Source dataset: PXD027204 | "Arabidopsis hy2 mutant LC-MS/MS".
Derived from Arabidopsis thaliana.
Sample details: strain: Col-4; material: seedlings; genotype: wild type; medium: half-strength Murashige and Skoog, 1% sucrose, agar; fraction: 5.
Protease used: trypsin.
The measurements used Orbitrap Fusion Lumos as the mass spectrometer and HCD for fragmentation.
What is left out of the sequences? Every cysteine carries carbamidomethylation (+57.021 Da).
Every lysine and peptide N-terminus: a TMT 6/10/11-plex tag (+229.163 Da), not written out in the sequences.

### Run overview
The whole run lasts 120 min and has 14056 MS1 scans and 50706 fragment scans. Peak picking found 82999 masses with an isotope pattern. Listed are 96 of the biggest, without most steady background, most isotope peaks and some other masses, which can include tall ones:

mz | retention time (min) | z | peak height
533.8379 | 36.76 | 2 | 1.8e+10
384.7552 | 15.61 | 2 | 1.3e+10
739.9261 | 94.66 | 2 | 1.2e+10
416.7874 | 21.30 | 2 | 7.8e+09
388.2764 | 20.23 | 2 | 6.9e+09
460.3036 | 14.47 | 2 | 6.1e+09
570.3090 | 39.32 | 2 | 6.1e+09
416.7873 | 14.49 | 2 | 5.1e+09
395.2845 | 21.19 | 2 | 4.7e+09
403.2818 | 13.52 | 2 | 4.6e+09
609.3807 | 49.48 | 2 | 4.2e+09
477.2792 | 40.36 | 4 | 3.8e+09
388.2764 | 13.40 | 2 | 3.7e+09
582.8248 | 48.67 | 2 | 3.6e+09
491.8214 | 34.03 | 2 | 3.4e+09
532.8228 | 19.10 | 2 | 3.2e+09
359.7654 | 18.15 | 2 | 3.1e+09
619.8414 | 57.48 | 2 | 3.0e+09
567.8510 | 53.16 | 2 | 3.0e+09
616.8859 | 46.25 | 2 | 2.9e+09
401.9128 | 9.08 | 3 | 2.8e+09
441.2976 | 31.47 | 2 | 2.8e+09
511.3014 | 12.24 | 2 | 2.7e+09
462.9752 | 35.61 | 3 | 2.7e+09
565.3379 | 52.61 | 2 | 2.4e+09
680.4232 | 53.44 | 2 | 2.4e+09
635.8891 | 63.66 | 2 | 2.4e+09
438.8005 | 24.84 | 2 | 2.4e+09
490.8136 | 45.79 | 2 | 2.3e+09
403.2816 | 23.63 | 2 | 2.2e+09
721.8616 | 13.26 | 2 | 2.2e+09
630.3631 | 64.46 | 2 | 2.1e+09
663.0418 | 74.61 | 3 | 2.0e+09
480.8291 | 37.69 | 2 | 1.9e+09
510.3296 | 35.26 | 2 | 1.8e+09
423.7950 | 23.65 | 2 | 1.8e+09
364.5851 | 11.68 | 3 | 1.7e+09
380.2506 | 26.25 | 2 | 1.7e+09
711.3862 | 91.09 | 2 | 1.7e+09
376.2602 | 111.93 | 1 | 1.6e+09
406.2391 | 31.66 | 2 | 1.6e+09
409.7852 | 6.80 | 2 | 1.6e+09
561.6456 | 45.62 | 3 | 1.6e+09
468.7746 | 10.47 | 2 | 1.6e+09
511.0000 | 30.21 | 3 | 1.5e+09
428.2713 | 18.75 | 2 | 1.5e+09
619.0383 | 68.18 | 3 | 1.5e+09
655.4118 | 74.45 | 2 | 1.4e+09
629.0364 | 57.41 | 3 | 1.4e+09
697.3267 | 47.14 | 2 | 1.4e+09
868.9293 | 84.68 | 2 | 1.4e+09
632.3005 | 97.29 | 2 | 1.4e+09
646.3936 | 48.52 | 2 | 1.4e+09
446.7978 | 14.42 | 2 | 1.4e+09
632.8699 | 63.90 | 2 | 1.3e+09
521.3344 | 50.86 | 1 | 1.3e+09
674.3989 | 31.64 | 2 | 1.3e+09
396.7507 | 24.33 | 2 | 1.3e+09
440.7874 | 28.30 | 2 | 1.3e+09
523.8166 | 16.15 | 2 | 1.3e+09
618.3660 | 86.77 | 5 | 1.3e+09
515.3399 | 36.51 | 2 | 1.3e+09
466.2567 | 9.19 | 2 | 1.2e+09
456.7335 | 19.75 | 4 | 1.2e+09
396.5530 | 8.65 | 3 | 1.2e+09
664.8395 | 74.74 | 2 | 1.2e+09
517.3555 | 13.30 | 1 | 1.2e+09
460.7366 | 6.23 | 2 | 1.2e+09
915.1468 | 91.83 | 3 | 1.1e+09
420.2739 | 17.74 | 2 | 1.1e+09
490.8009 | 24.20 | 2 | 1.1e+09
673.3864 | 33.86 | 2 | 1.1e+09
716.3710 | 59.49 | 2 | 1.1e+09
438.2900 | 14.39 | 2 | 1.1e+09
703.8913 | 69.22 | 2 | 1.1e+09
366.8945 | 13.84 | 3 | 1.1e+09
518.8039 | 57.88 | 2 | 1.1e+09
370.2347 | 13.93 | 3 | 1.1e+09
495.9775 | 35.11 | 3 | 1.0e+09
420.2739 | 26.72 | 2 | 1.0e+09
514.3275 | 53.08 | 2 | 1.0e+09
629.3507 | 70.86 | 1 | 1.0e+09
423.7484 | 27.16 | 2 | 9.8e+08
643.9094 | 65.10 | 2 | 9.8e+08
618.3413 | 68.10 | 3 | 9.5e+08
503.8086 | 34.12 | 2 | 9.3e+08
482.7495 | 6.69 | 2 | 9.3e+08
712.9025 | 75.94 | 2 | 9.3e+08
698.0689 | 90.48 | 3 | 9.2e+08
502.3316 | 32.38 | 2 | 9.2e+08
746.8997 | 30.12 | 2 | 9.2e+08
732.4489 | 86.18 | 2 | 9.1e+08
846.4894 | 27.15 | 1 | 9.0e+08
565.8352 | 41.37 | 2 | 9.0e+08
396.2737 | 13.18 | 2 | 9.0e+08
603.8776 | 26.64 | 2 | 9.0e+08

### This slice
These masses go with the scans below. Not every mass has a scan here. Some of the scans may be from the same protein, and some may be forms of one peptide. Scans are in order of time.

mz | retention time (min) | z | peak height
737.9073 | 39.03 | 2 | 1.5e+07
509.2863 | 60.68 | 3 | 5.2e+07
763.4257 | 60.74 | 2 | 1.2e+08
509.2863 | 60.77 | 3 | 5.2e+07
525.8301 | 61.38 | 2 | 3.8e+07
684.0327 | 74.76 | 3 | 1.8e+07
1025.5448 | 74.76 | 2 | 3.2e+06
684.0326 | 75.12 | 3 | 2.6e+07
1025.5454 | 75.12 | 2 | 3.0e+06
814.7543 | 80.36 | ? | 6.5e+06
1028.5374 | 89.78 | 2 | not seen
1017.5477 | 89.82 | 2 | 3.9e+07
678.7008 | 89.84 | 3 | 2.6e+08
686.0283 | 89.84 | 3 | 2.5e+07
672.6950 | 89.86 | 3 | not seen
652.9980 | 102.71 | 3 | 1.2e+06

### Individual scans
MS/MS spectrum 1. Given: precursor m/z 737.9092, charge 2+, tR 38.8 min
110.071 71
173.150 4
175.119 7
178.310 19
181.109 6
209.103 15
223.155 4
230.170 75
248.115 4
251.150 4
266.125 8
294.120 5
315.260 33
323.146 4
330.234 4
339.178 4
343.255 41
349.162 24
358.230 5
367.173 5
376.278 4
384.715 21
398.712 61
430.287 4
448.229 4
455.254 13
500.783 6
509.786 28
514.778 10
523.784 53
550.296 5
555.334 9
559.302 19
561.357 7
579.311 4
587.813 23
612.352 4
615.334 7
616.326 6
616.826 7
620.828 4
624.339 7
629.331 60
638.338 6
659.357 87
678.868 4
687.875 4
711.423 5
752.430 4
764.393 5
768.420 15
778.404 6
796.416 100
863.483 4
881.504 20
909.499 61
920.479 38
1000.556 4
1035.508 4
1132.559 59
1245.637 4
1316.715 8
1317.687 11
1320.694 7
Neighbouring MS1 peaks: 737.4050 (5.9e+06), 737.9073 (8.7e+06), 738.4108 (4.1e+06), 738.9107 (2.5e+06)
Candidates:
#1 LPN(deam)GVTTSAQTR [0.99]
Source protein: Ferredoxin--nitrite reductase, chloroplastic (NIR1, Q39161)
Labelled peaks: 175.12 (y1), 764.39 (y7), 920.48 (y9), 1035.51 (y10), 1132.56 (y11), 343.26 (b1), 555.33 (b3), 612.35 (b4), 711.42 (b5), 1000.56 (b8), 315.26 (a1), 230.17 (intact tag)

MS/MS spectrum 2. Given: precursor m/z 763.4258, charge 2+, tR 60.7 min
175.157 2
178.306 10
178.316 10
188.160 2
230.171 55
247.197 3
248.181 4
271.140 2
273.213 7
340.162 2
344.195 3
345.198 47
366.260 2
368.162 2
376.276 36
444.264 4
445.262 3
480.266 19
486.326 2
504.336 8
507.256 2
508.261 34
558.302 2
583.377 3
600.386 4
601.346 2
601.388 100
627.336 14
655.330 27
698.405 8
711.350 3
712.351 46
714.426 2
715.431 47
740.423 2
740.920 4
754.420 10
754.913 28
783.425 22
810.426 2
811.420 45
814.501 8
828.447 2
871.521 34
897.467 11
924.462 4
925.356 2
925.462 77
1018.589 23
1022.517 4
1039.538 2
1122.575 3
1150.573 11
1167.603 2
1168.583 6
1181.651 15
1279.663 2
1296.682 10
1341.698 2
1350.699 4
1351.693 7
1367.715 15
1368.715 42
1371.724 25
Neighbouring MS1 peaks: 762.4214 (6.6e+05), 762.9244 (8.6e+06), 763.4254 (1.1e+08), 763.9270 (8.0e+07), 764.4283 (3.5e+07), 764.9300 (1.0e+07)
Candidates:
#1 DYFGVNPQK [0.99]
Source protein: Ferredoxin--nitrite reductase, chloroplastic (NIR1, Q39161)
Labelled peaks: 376.28 (y1), 504.34 (y2), 601.39 (y3), 715.43 (y4), 814.50 (y5), 871.52 (y6), 1018.59 (y7), 1181.65 (y8), 345.20 (b1), 508.26 (b2), 655.33 (b3), 712.35 (b4), 811.42 (b5), 925.46 (b6), 1022.52 (b7), 1150.57 (b8), 486.33 (y2-18), 583.38 (y3-18), 698.41 (y4-17), 480.27 (a2), 627.34 (a3), 783.43 (a5), 897.47 (a6), 1122.58 (a8), 754.42 (precursor-18(2+)), 754.91 (precursor-17(2+)), 271.14 (int(GVN)), 340.16 (int(NPQ)), 368.16 (int(YFG)), 230.17 (intact tag)

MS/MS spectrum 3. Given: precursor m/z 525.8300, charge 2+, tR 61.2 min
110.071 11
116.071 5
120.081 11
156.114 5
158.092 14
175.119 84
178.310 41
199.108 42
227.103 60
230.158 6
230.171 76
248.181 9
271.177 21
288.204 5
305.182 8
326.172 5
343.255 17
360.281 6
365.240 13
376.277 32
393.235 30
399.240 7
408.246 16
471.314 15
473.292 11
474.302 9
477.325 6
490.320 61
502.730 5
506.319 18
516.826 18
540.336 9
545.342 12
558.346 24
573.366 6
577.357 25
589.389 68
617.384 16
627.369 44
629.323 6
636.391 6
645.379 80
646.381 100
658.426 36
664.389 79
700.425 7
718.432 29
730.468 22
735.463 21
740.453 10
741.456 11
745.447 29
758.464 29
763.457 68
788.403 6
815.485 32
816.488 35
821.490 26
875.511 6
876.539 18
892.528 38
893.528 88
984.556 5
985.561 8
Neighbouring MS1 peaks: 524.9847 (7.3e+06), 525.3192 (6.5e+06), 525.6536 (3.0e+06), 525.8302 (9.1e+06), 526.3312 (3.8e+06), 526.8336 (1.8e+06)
Candidates:
#1 YLASVIR [0.90]
Source protein: Ferredoxin--nitrite reductase, chloroplastic (NIR1, Q39161)
Labelled peaks: 175.12 (y1), 288.20 (y2), 474.30 (y4), 545.34 (y5), 658.43 (y6), 393.24 (b1), 506.32 (b2), 577.36 (b3), 664.39 (b4), 763.46 (b5), 876.54 (b6), 158.09 (y1-17), 271.18 (y2-17), 646.38 (b4-18), 745.45 (b5-18), 365.24 (a1), 636.39 (a4), 735.46 (a5), 516.83 (precursor-18(2+)), 230.17 (intact tag)
Probably co-isolated: LQSSIPEVNK/3 at m/z 524.98, with 376.28 (y1), 471.31 (b2), 490.32 (y2), 558.35 (b3), 589.39 (y3), 645.38 (b4), 718.43 (y4), 758.46 (b5), 815.49 (y5), 984.56 (b7)

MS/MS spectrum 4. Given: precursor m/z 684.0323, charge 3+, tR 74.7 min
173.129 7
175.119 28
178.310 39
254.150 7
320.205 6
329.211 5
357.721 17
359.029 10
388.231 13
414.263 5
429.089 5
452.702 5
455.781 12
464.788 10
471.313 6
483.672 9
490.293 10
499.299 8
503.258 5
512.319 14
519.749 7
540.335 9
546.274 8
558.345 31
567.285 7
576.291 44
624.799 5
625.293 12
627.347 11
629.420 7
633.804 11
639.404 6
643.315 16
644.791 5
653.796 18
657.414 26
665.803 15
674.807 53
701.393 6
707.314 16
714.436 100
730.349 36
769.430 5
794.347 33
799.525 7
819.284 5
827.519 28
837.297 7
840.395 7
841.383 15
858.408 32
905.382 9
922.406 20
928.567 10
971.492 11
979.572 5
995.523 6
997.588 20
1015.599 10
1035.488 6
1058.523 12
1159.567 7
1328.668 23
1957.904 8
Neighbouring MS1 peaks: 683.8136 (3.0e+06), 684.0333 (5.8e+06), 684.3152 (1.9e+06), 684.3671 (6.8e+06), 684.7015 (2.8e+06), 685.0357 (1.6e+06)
Candidates:
#1 GLASVGLTSLQSGM(ox)DNVR [0.99]
Source protein: Ferredoxin--nitrite reductase, chloroplastic (NIR1, Q39161)
Labelled peaks: 175.12 (y1), 388.23 (y3), 503.26 (y4), 707.31 (y6), 794.35 (y7), 922.41 (y8), 1035.49 (y9), 471.31 (b3), 558.35 (b4), 657.41 (b5), 714.44 (b6), 827.52 (b7), 928.57 (b8), 1015.60 (b9), 643.32 (y6-64), 730.35 (y7-64), 858.41 (y8-64), 905.38 (y8-17), 452.70 (y8-18(2+)), 971.49 (y9-64), 1058.52 (y10-64), 1159.57 (y11-64), 540.34 (b4-18), 639.40 (b5-18), 997.59 (b9-18), 629.42 (a5), 799.53 (a7)

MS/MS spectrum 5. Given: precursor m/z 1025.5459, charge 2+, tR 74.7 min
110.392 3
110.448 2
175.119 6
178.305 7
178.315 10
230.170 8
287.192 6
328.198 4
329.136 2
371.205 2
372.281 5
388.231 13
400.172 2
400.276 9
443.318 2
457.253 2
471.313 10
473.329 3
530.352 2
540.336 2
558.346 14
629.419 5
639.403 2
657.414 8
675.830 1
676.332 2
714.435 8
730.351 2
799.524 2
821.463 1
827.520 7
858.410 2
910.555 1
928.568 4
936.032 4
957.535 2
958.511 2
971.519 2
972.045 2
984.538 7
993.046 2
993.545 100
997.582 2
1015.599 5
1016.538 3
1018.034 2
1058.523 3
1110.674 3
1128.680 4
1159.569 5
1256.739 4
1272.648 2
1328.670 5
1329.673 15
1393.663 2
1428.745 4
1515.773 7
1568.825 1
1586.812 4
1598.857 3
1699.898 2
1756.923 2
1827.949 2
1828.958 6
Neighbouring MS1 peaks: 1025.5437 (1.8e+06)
The same neutral mass as scan 4, at another charge and at about the same time. Recurring here: scan 4's b4, b5, b6, b7, b8, b9, y1 and y3.
Candidates:
#1 GLASVGLTSLQSGM(ox)DNVR [0.99]
Source protein: Ferredoxin--nitrite reductase, chloroplastic (NIR1, Q39161)
Labelled peaks: 175.12 (y1), 388.23 (y3), 1393.66 (y13), 287.19 (b1), 400.28 (b2), 471.31 (b3), 558.35 (b4), 657.41 (b5), 714.44 (b6), 827.52 (b7), 928.57 (b8), 1015.60 (b9), 1128.68 (b10), 1256.74 (b11), 371.21 (y3-17), 730.35 (y7-64), 858.41 (y8-64), 1058.52 (y10-64), 1159.57 (y11-64), 1272.65 (y12-64), 1329.67 (y13-64), 1428.75 (y14-64), 1515.77 (y15-64), 1586.81 (y16-64), 1699.90 (y17-64), 540.34 (b4-18), 639.40 (b5-18), 910.56 (b8-18), 997.58 (b9-18), 1110.67 (b10-18), 1598.86 (b15-64), 372.28 (a2), 443.32 (a3), 530.35 (a4), 629.42 (a5), 799.52 (a7), 993.55 (precursor-64(2+)), 1016.54 (precursor-18(2+)), 230.17 (intact tag)

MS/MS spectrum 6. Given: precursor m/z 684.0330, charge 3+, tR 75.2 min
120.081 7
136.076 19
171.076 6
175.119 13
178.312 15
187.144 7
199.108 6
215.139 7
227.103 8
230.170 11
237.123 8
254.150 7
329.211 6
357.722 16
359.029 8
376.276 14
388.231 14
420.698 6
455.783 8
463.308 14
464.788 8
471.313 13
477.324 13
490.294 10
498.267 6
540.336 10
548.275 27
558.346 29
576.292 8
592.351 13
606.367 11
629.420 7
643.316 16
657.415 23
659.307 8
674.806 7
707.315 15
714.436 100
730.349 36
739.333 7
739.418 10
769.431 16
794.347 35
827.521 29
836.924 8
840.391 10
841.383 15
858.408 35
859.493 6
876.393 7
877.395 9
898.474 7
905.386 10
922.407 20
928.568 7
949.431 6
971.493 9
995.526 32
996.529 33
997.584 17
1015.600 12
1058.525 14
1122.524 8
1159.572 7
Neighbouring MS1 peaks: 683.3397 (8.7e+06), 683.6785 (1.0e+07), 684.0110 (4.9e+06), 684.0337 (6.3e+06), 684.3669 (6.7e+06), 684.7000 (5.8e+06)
Same neutral mass as scan 5, at another charge. Shared peaks include that scan's b4, b5, b6, b7, b8, b9, y1 and y3.
Candidates:
#1 GLASVGLTSLQSGM(ox)DNVR [0.99]
Source protein: Ferredoxin--nitrite reductase, chloroplastic (NIR1, Q39161)
Labelled peaks: 175.12 (y1), 388.23 (y3), 707.32 (y6), 794.35 (y7), 922.41 (y8), 1122.52 (y10), 471.31 (b3), 558.35 (b4), 657.42 (b5), 714.44 (b6), 827.52 (b7), 928.57 (b8), 1015.60 (b9), 643.32 (y6-64), 730.35 (y7-64), 858.41 (y8-64), 905.39 (y8-17), 971.49 (y9-64), 1058.53 (y10-64), 1159.57 (y11-64), 540.34 (b4-18), 997.58 (b9-18), 629.42 (a5), 230.17 (intact tag)

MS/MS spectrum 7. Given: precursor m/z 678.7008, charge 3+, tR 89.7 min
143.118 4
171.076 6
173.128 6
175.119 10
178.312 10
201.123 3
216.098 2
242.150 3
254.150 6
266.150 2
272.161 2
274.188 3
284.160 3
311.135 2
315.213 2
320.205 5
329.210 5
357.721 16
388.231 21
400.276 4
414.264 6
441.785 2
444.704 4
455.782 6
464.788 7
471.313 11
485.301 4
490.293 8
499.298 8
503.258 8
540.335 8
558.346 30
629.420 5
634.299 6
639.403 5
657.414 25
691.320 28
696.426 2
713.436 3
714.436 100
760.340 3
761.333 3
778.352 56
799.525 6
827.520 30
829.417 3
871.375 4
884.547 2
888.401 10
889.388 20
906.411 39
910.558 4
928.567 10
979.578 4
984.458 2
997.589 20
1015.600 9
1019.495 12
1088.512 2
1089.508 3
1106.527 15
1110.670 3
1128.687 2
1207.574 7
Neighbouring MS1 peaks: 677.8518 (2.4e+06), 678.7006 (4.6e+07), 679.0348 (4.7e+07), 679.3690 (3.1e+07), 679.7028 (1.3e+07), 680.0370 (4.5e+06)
Against scan 4, this peptide measures about 15.99 Da lighter. The peaks in common include that scan's b5, b6, b7, b8, b9, y1, y3 and y4. Shifted by that mass: that scan's y6 to 691.32, y7 to 778.35, y8 to 906.41, y9 to 1019.50.
Candidates:
#1 GLASVGLTSLQSGMDNVR [0.99]
Source protein: Ferredoxin--nitrite reductase, chloroplastic (NIR1, Q39161)
Labelled peaks: 175.12 (y1), 274.19 (y2), 388.23 (y3), 503.26 (y4), 634.30 (y5), 691.32 (y6), 778.35 (y7), 906.41 (y8), 1019.50 (y9), 1106.53 (y10), 1207.57 (y11), 400.28 (b2), 471.31 (b3), 558.35 (b4), 657.41 (b5), 714.44 (b6), 827.52 (b7), 928.57 (b8), 1015.60 (b9), 1128.69 (b10), 760.34 (y7-18), 761.33 (y7-17), 888.40 (y8-18), 889.39 (y8-17), 444.70 (y8-18(2+)), 1088.51 (y10-18), 1089.51 (y10-17), 540.34 (b4-18), 639.40 (b5-18), 696.43 (b6-18), 910.56 (b8-18), 997.59 (b9-18), 1110.67 (b10-18), 629.42 (a5), 799.53 (a7), 173.13 (int(SL-28)), 201.12 (int(SL)), 216.10 (int(QS)), 242.15 (int(LQ)), 254.15 (int(LAS-18)), 272.16 (int(LAS))

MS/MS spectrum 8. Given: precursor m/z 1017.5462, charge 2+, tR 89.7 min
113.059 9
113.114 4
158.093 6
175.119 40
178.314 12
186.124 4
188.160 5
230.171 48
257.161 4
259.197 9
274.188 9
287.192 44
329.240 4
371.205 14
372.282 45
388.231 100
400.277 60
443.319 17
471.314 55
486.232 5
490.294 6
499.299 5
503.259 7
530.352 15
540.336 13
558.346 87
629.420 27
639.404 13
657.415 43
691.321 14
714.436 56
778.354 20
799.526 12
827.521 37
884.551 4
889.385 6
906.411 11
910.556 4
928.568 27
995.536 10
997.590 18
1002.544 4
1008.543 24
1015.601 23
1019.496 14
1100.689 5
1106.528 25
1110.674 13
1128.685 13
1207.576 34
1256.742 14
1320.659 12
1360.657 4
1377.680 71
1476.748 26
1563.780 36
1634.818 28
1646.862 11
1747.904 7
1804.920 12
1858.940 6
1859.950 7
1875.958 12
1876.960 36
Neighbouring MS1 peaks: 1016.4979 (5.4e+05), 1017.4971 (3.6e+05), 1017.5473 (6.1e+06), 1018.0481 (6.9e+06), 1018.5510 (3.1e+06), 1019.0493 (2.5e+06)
Same neutral mass as scan 7, in a different charge state and at about the same time. The peaks in common include that scan's y3, y4, y6, y7, y8, y9, y10 and y11.
Candidates:
#1 GLASVGLTSLQSGMDNVR [0.99]
Source protein: Ferredoxin--nitrite reductase, chloroplastic (NIR1, Q39161)
Labelled peaks: 175.12 (y1), 274.19 (y2), 388.23 (y3), 503.26 (y4), 691.32 (y6), 778.35 (y7), 906.41 (y8), 1019.50 (y9), 1106.53 (y10), 1207.58 (y11), 1320.66 (y12), 1377.68 (y13), 1476.75 (y14), 1563.78 (y15), 1634.82 (y16), 1747.90 (y17), 287.19 (b1), 400.28 (b2), 471.31 (b3), 558.35 (b4), 657.42 (b5), 714.44 (b6), 827.52 (b7), 928.57 (b8), 1015.60 (b9), 1128.69 (b10), 1256.74 (b11), 1646.86 (b15), 158.09 (y1-17), 257.16 (y2-17), 371.21 (y3-17), 486.23 (y4-17), 889.39 (y8-17), 1360.66 (y13-17), 540.34 (b4-18), 639.40 (b5-18), 910.56 (b8-18), 997.59 (b9-18), 1110.67 (b10-18), 259.20 (a1), 372.28 (a2), 443.32 (a3), 530.35 (a4), 629.42 (a5), 799.53 (a7), 1100.69 (a10), 1008.54 (precursor-18(2+)), 230.17 (intact tag)

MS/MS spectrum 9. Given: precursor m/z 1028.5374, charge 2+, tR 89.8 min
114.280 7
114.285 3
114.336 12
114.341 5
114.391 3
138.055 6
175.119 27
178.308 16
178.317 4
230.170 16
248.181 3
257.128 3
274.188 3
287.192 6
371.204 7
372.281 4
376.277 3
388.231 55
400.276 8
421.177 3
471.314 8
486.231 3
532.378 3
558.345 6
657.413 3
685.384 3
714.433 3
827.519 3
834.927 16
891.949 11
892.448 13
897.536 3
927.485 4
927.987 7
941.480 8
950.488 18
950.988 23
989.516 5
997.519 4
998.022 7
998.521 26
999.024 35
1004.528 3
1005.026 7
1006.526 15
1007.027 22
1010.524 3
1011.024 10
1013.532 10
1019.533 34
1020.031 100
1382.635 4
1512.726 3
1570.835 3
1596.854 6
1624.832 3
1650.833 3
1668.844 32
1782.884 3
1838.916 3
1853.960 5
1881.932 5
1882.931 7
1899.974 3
Relative to scan 7, this peptide measures about 21.98 Da heavier. Shared peaks include that scan's b3, b4, b5, b6, b7, y1, y2 and y3.
Candidates:
#1 GLASVGLTSLQSGMDNVR and a sodium ion in place of a proton (+21.982 Da), position not fixed by the fragments [0.90]
Source protein: Ferredoxin--nitrite reductase, chloroplastic (NIR1, Q39161)
Labelled peaks: 175.12 (y1), 274.19 (y2), 388.23 (y3), 287.19 (b1), 400.28 (b2), 471.31 (b3), 558.35 (b4), 657.41 (b5), 714.43 (b6), 827.52 (b7), 1668.84 (b15), 1782.88 (b16), 371.20 (y3-17), 1382.64 (y13-17), 1650.83 (b15-18), 372.28 (a2), 1019.53 (precursor-18(2+)), 1020.03 (precursor-17(2+)), 230.17 (intact tag)

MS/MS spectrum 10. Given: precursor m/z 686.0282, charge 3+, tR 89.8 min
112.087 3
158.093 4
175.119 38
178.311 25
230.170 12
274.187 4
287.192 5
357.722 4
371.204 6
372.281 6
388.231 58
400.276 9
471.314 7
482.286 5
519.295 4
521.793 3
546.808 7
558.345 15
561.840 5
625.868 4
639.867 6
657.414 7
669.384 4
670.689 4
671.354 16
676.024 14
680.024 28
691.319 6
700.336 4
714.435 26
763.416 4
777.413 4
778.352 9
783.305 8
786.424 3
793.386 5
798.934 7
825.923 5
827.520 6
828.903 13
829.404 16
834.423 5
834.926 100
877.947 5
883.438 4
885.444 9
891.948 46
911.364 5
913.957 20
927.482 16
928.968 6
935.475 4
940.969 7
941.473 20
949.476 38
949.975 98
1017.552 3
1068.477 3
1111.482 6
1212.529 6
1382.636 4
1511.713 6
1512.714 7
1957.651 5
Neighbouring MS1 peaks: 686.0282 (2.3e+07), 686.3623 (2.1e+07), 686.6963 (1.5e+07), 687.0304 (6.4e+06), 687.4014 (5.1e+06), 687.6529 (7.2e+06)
Same neutral mass and time as scan 9, whose b2, b3, b4, b5, b6, b7, y2 and y3 are here too. So it is probably the same peptide, though this scan can't settle it alone.
Candidates: unidentified

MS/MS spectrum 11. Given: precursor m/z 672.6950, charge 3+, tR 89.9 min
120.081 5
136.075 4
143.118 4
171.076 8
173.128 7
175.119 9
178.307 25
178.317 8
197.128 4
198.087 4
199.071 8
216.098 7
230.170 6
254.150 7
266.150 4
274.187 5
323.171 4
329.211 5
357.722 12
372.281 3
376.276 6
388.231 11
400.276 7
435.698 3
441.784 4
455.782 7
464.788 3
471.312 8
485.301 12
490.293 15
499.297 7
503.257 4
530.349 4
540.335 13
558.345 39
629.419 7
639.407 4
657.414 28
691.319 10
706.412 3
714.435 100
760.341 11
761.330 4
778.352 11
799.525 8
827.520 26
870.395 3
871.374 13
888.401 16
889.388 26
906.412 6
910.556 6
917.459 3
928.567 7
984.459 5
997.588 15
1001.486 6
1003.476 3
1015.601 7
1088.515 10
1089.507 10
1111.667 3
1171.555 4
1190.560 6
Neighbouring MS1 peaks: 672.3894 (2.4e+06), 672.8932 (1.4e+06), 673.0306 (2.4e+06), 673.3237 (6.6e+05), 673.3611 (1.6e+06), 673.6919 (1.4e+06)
Against scan 8, the neutral mass is about 18.01 Da lighter. The peaks in common include scan 8's b7, b8, b9, y1, y2, y3, y4 and y6. Shifted by that mass: scan 8's y7 to 760.34, y8 to 888.40, y9 to 1001.49, y10 to 1088.52.
Candidates:
#1 GLASVGLTSLQS(-h2o)GMDNVR [0.55]
#2 GLASVGLTS(-h2o)LQSGMDNVR [0.10]
Source protein: Ferredoxin--nitrite reductase, chloroplastic (NIR1, Q39161), if the peptide is right
Labelled peaks (top candidate): 175.12 (y1), 274.19 (y2), 388.23 (y3), 503.26 (y4), 691.32 (y6), 760.34 (y7), 888.40 (y8), 1001.49 (y9), 1088.52 (y10), 400.28 (b2), 471.31 (b3), 558.35 (b4), 657.41 (b5), 714.44 (b6), 827.52 (b7), 928.57 (b8), 1015.60 (b9), 870.40 (y8-18), 871.37 (y8-17), 435.70 (y8-18(2+)), 984.46 (y9-17), 1171.56 (y11-18), 540.34 (b4-18), 639.41 (b5-18), 910.56 (b8-18), 997.59 (b9-18), 372.28 (a2), 530.35 (a4), 629.42 (a5), 799.53 (a7), 198.09 (int(QS(-h2o))), 230.17 (intact tag)

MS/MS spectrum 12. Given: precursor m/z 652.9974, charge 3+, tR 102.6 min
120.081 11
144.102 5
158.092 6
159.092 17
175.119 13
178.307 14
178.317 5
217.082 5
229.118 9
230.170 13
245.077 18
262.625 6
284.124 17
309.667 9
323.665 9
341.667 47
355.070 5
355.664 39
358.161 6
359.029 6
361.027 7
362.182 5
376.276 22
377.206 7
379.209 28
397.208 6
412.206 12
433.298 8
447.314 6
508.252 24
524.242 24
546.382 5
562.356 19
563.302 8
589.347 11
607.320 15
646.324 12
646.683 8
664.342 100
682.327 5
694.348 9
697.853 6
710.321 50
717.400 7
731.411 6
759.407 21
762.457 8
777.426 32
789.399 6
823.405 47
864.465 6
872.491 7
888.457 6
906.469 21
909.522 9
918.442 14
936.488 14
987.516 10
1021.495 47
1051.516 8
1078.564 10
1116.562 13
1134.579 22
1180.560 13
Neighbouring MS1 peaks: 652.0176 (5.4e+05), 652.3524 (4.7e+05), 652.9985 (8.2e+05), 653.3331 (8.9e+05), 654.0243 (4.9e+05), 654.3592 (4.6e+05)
Candidates:
#1 M(ox)M(ox)WLIDELGVEGFR [0.99]
Source protein: Ferredoxin--nitrite reductase, chloroplastic (NIR1, Q39161)
Labelled peaks: 175.12 (y1), 379.21 (y3), 508.25 (y4), 607.32 (y5), 664.34 (y6), 777.43 (y7), 906.47 (y8), 1021.50 (y9), 1134.58 (y10), 377.21 (b1), 524.24 (b2), 710.32 (b3), 823.41 (b4), 936.49 (b5), 1051.52 (b6), 1180.56 (b7), 158.09 (y1-17), 362.18 (y3-17), 888.46 (y8-18), 1116.56 (y10-18), 646.32 (b3-64), 759.41 (b4-64), 872.49 (b5-64), 987.52 (b6-64), 682.33 (a3), 217.08 (int(DE-28)), 229.12 (int(ID)), 245.08 (int(DE)), 358.16 (int(IDE)), 120.08 (Imm-F), 159.09 (Imm-W), 230.17 (intact tag)

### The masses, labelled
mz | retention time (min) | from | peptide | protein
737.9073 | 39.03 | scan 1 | LPN(deam)GVTTSAQTR | NIR1
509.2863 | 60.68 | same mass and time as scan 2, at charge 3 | DYFGVNPQK | NIR1
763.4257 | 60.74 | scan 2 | DYFGVNPQK | NIR1
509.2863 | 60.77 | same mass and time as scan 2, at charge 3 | DYFGVNPQK | NIR1
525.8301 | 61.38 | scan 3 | YLASVIR | NIR1
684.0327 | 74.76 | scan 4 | GLASVGLTSLQSGM(ox)DNVR | NIR1
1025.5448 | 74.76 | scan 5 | GLASVGLTSLQSGM(ox)DNVR | NIR1
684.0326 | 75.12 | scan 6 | GLASVGLTSLQSGM(ox)DNVR | NIR1
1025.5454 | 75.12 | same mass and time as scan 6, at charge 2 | GLASVGLTSLQSGM(ox)DNVR | NIR1
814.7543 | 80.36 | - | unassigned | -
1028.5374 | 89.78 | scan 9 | GLASVGLTSLQSGMDNVR plus a sodium ion in place of a proton (+21.982 Da), site not determined | NIR1
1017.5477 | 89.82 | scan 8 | GLASVGLTSLQSGMDNVR | NIR1
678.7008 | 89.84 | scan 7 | GLASVGLTSLQSGMDNVR | NIR1
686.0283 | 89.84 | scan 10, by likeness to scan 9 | GLASVGLTSLQSGMDNVR with a sodium ion in place of a proton (+21.982 Da); the site is not settled | NIR1
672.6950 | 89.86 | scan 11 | GLASVGLTSLQS(-h2o)GMDNVR (uncertain) | NIR1, if the peptide is right
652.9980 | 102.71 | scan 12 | M(ox)M(ox)WLIDELGVEGFR | NIR1

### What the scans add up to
- Scans 1, 2, 3, 4, 5, 6, 7, 8, 9 and 12: 5 peptides of Ferredoxin--nitrite reductase, chloroplastic (NIR1, Q39161). These scans cover residues 135-153, 185-202, 333-346 and 375-383 of its 586 residues. Scan 11 may belong here too.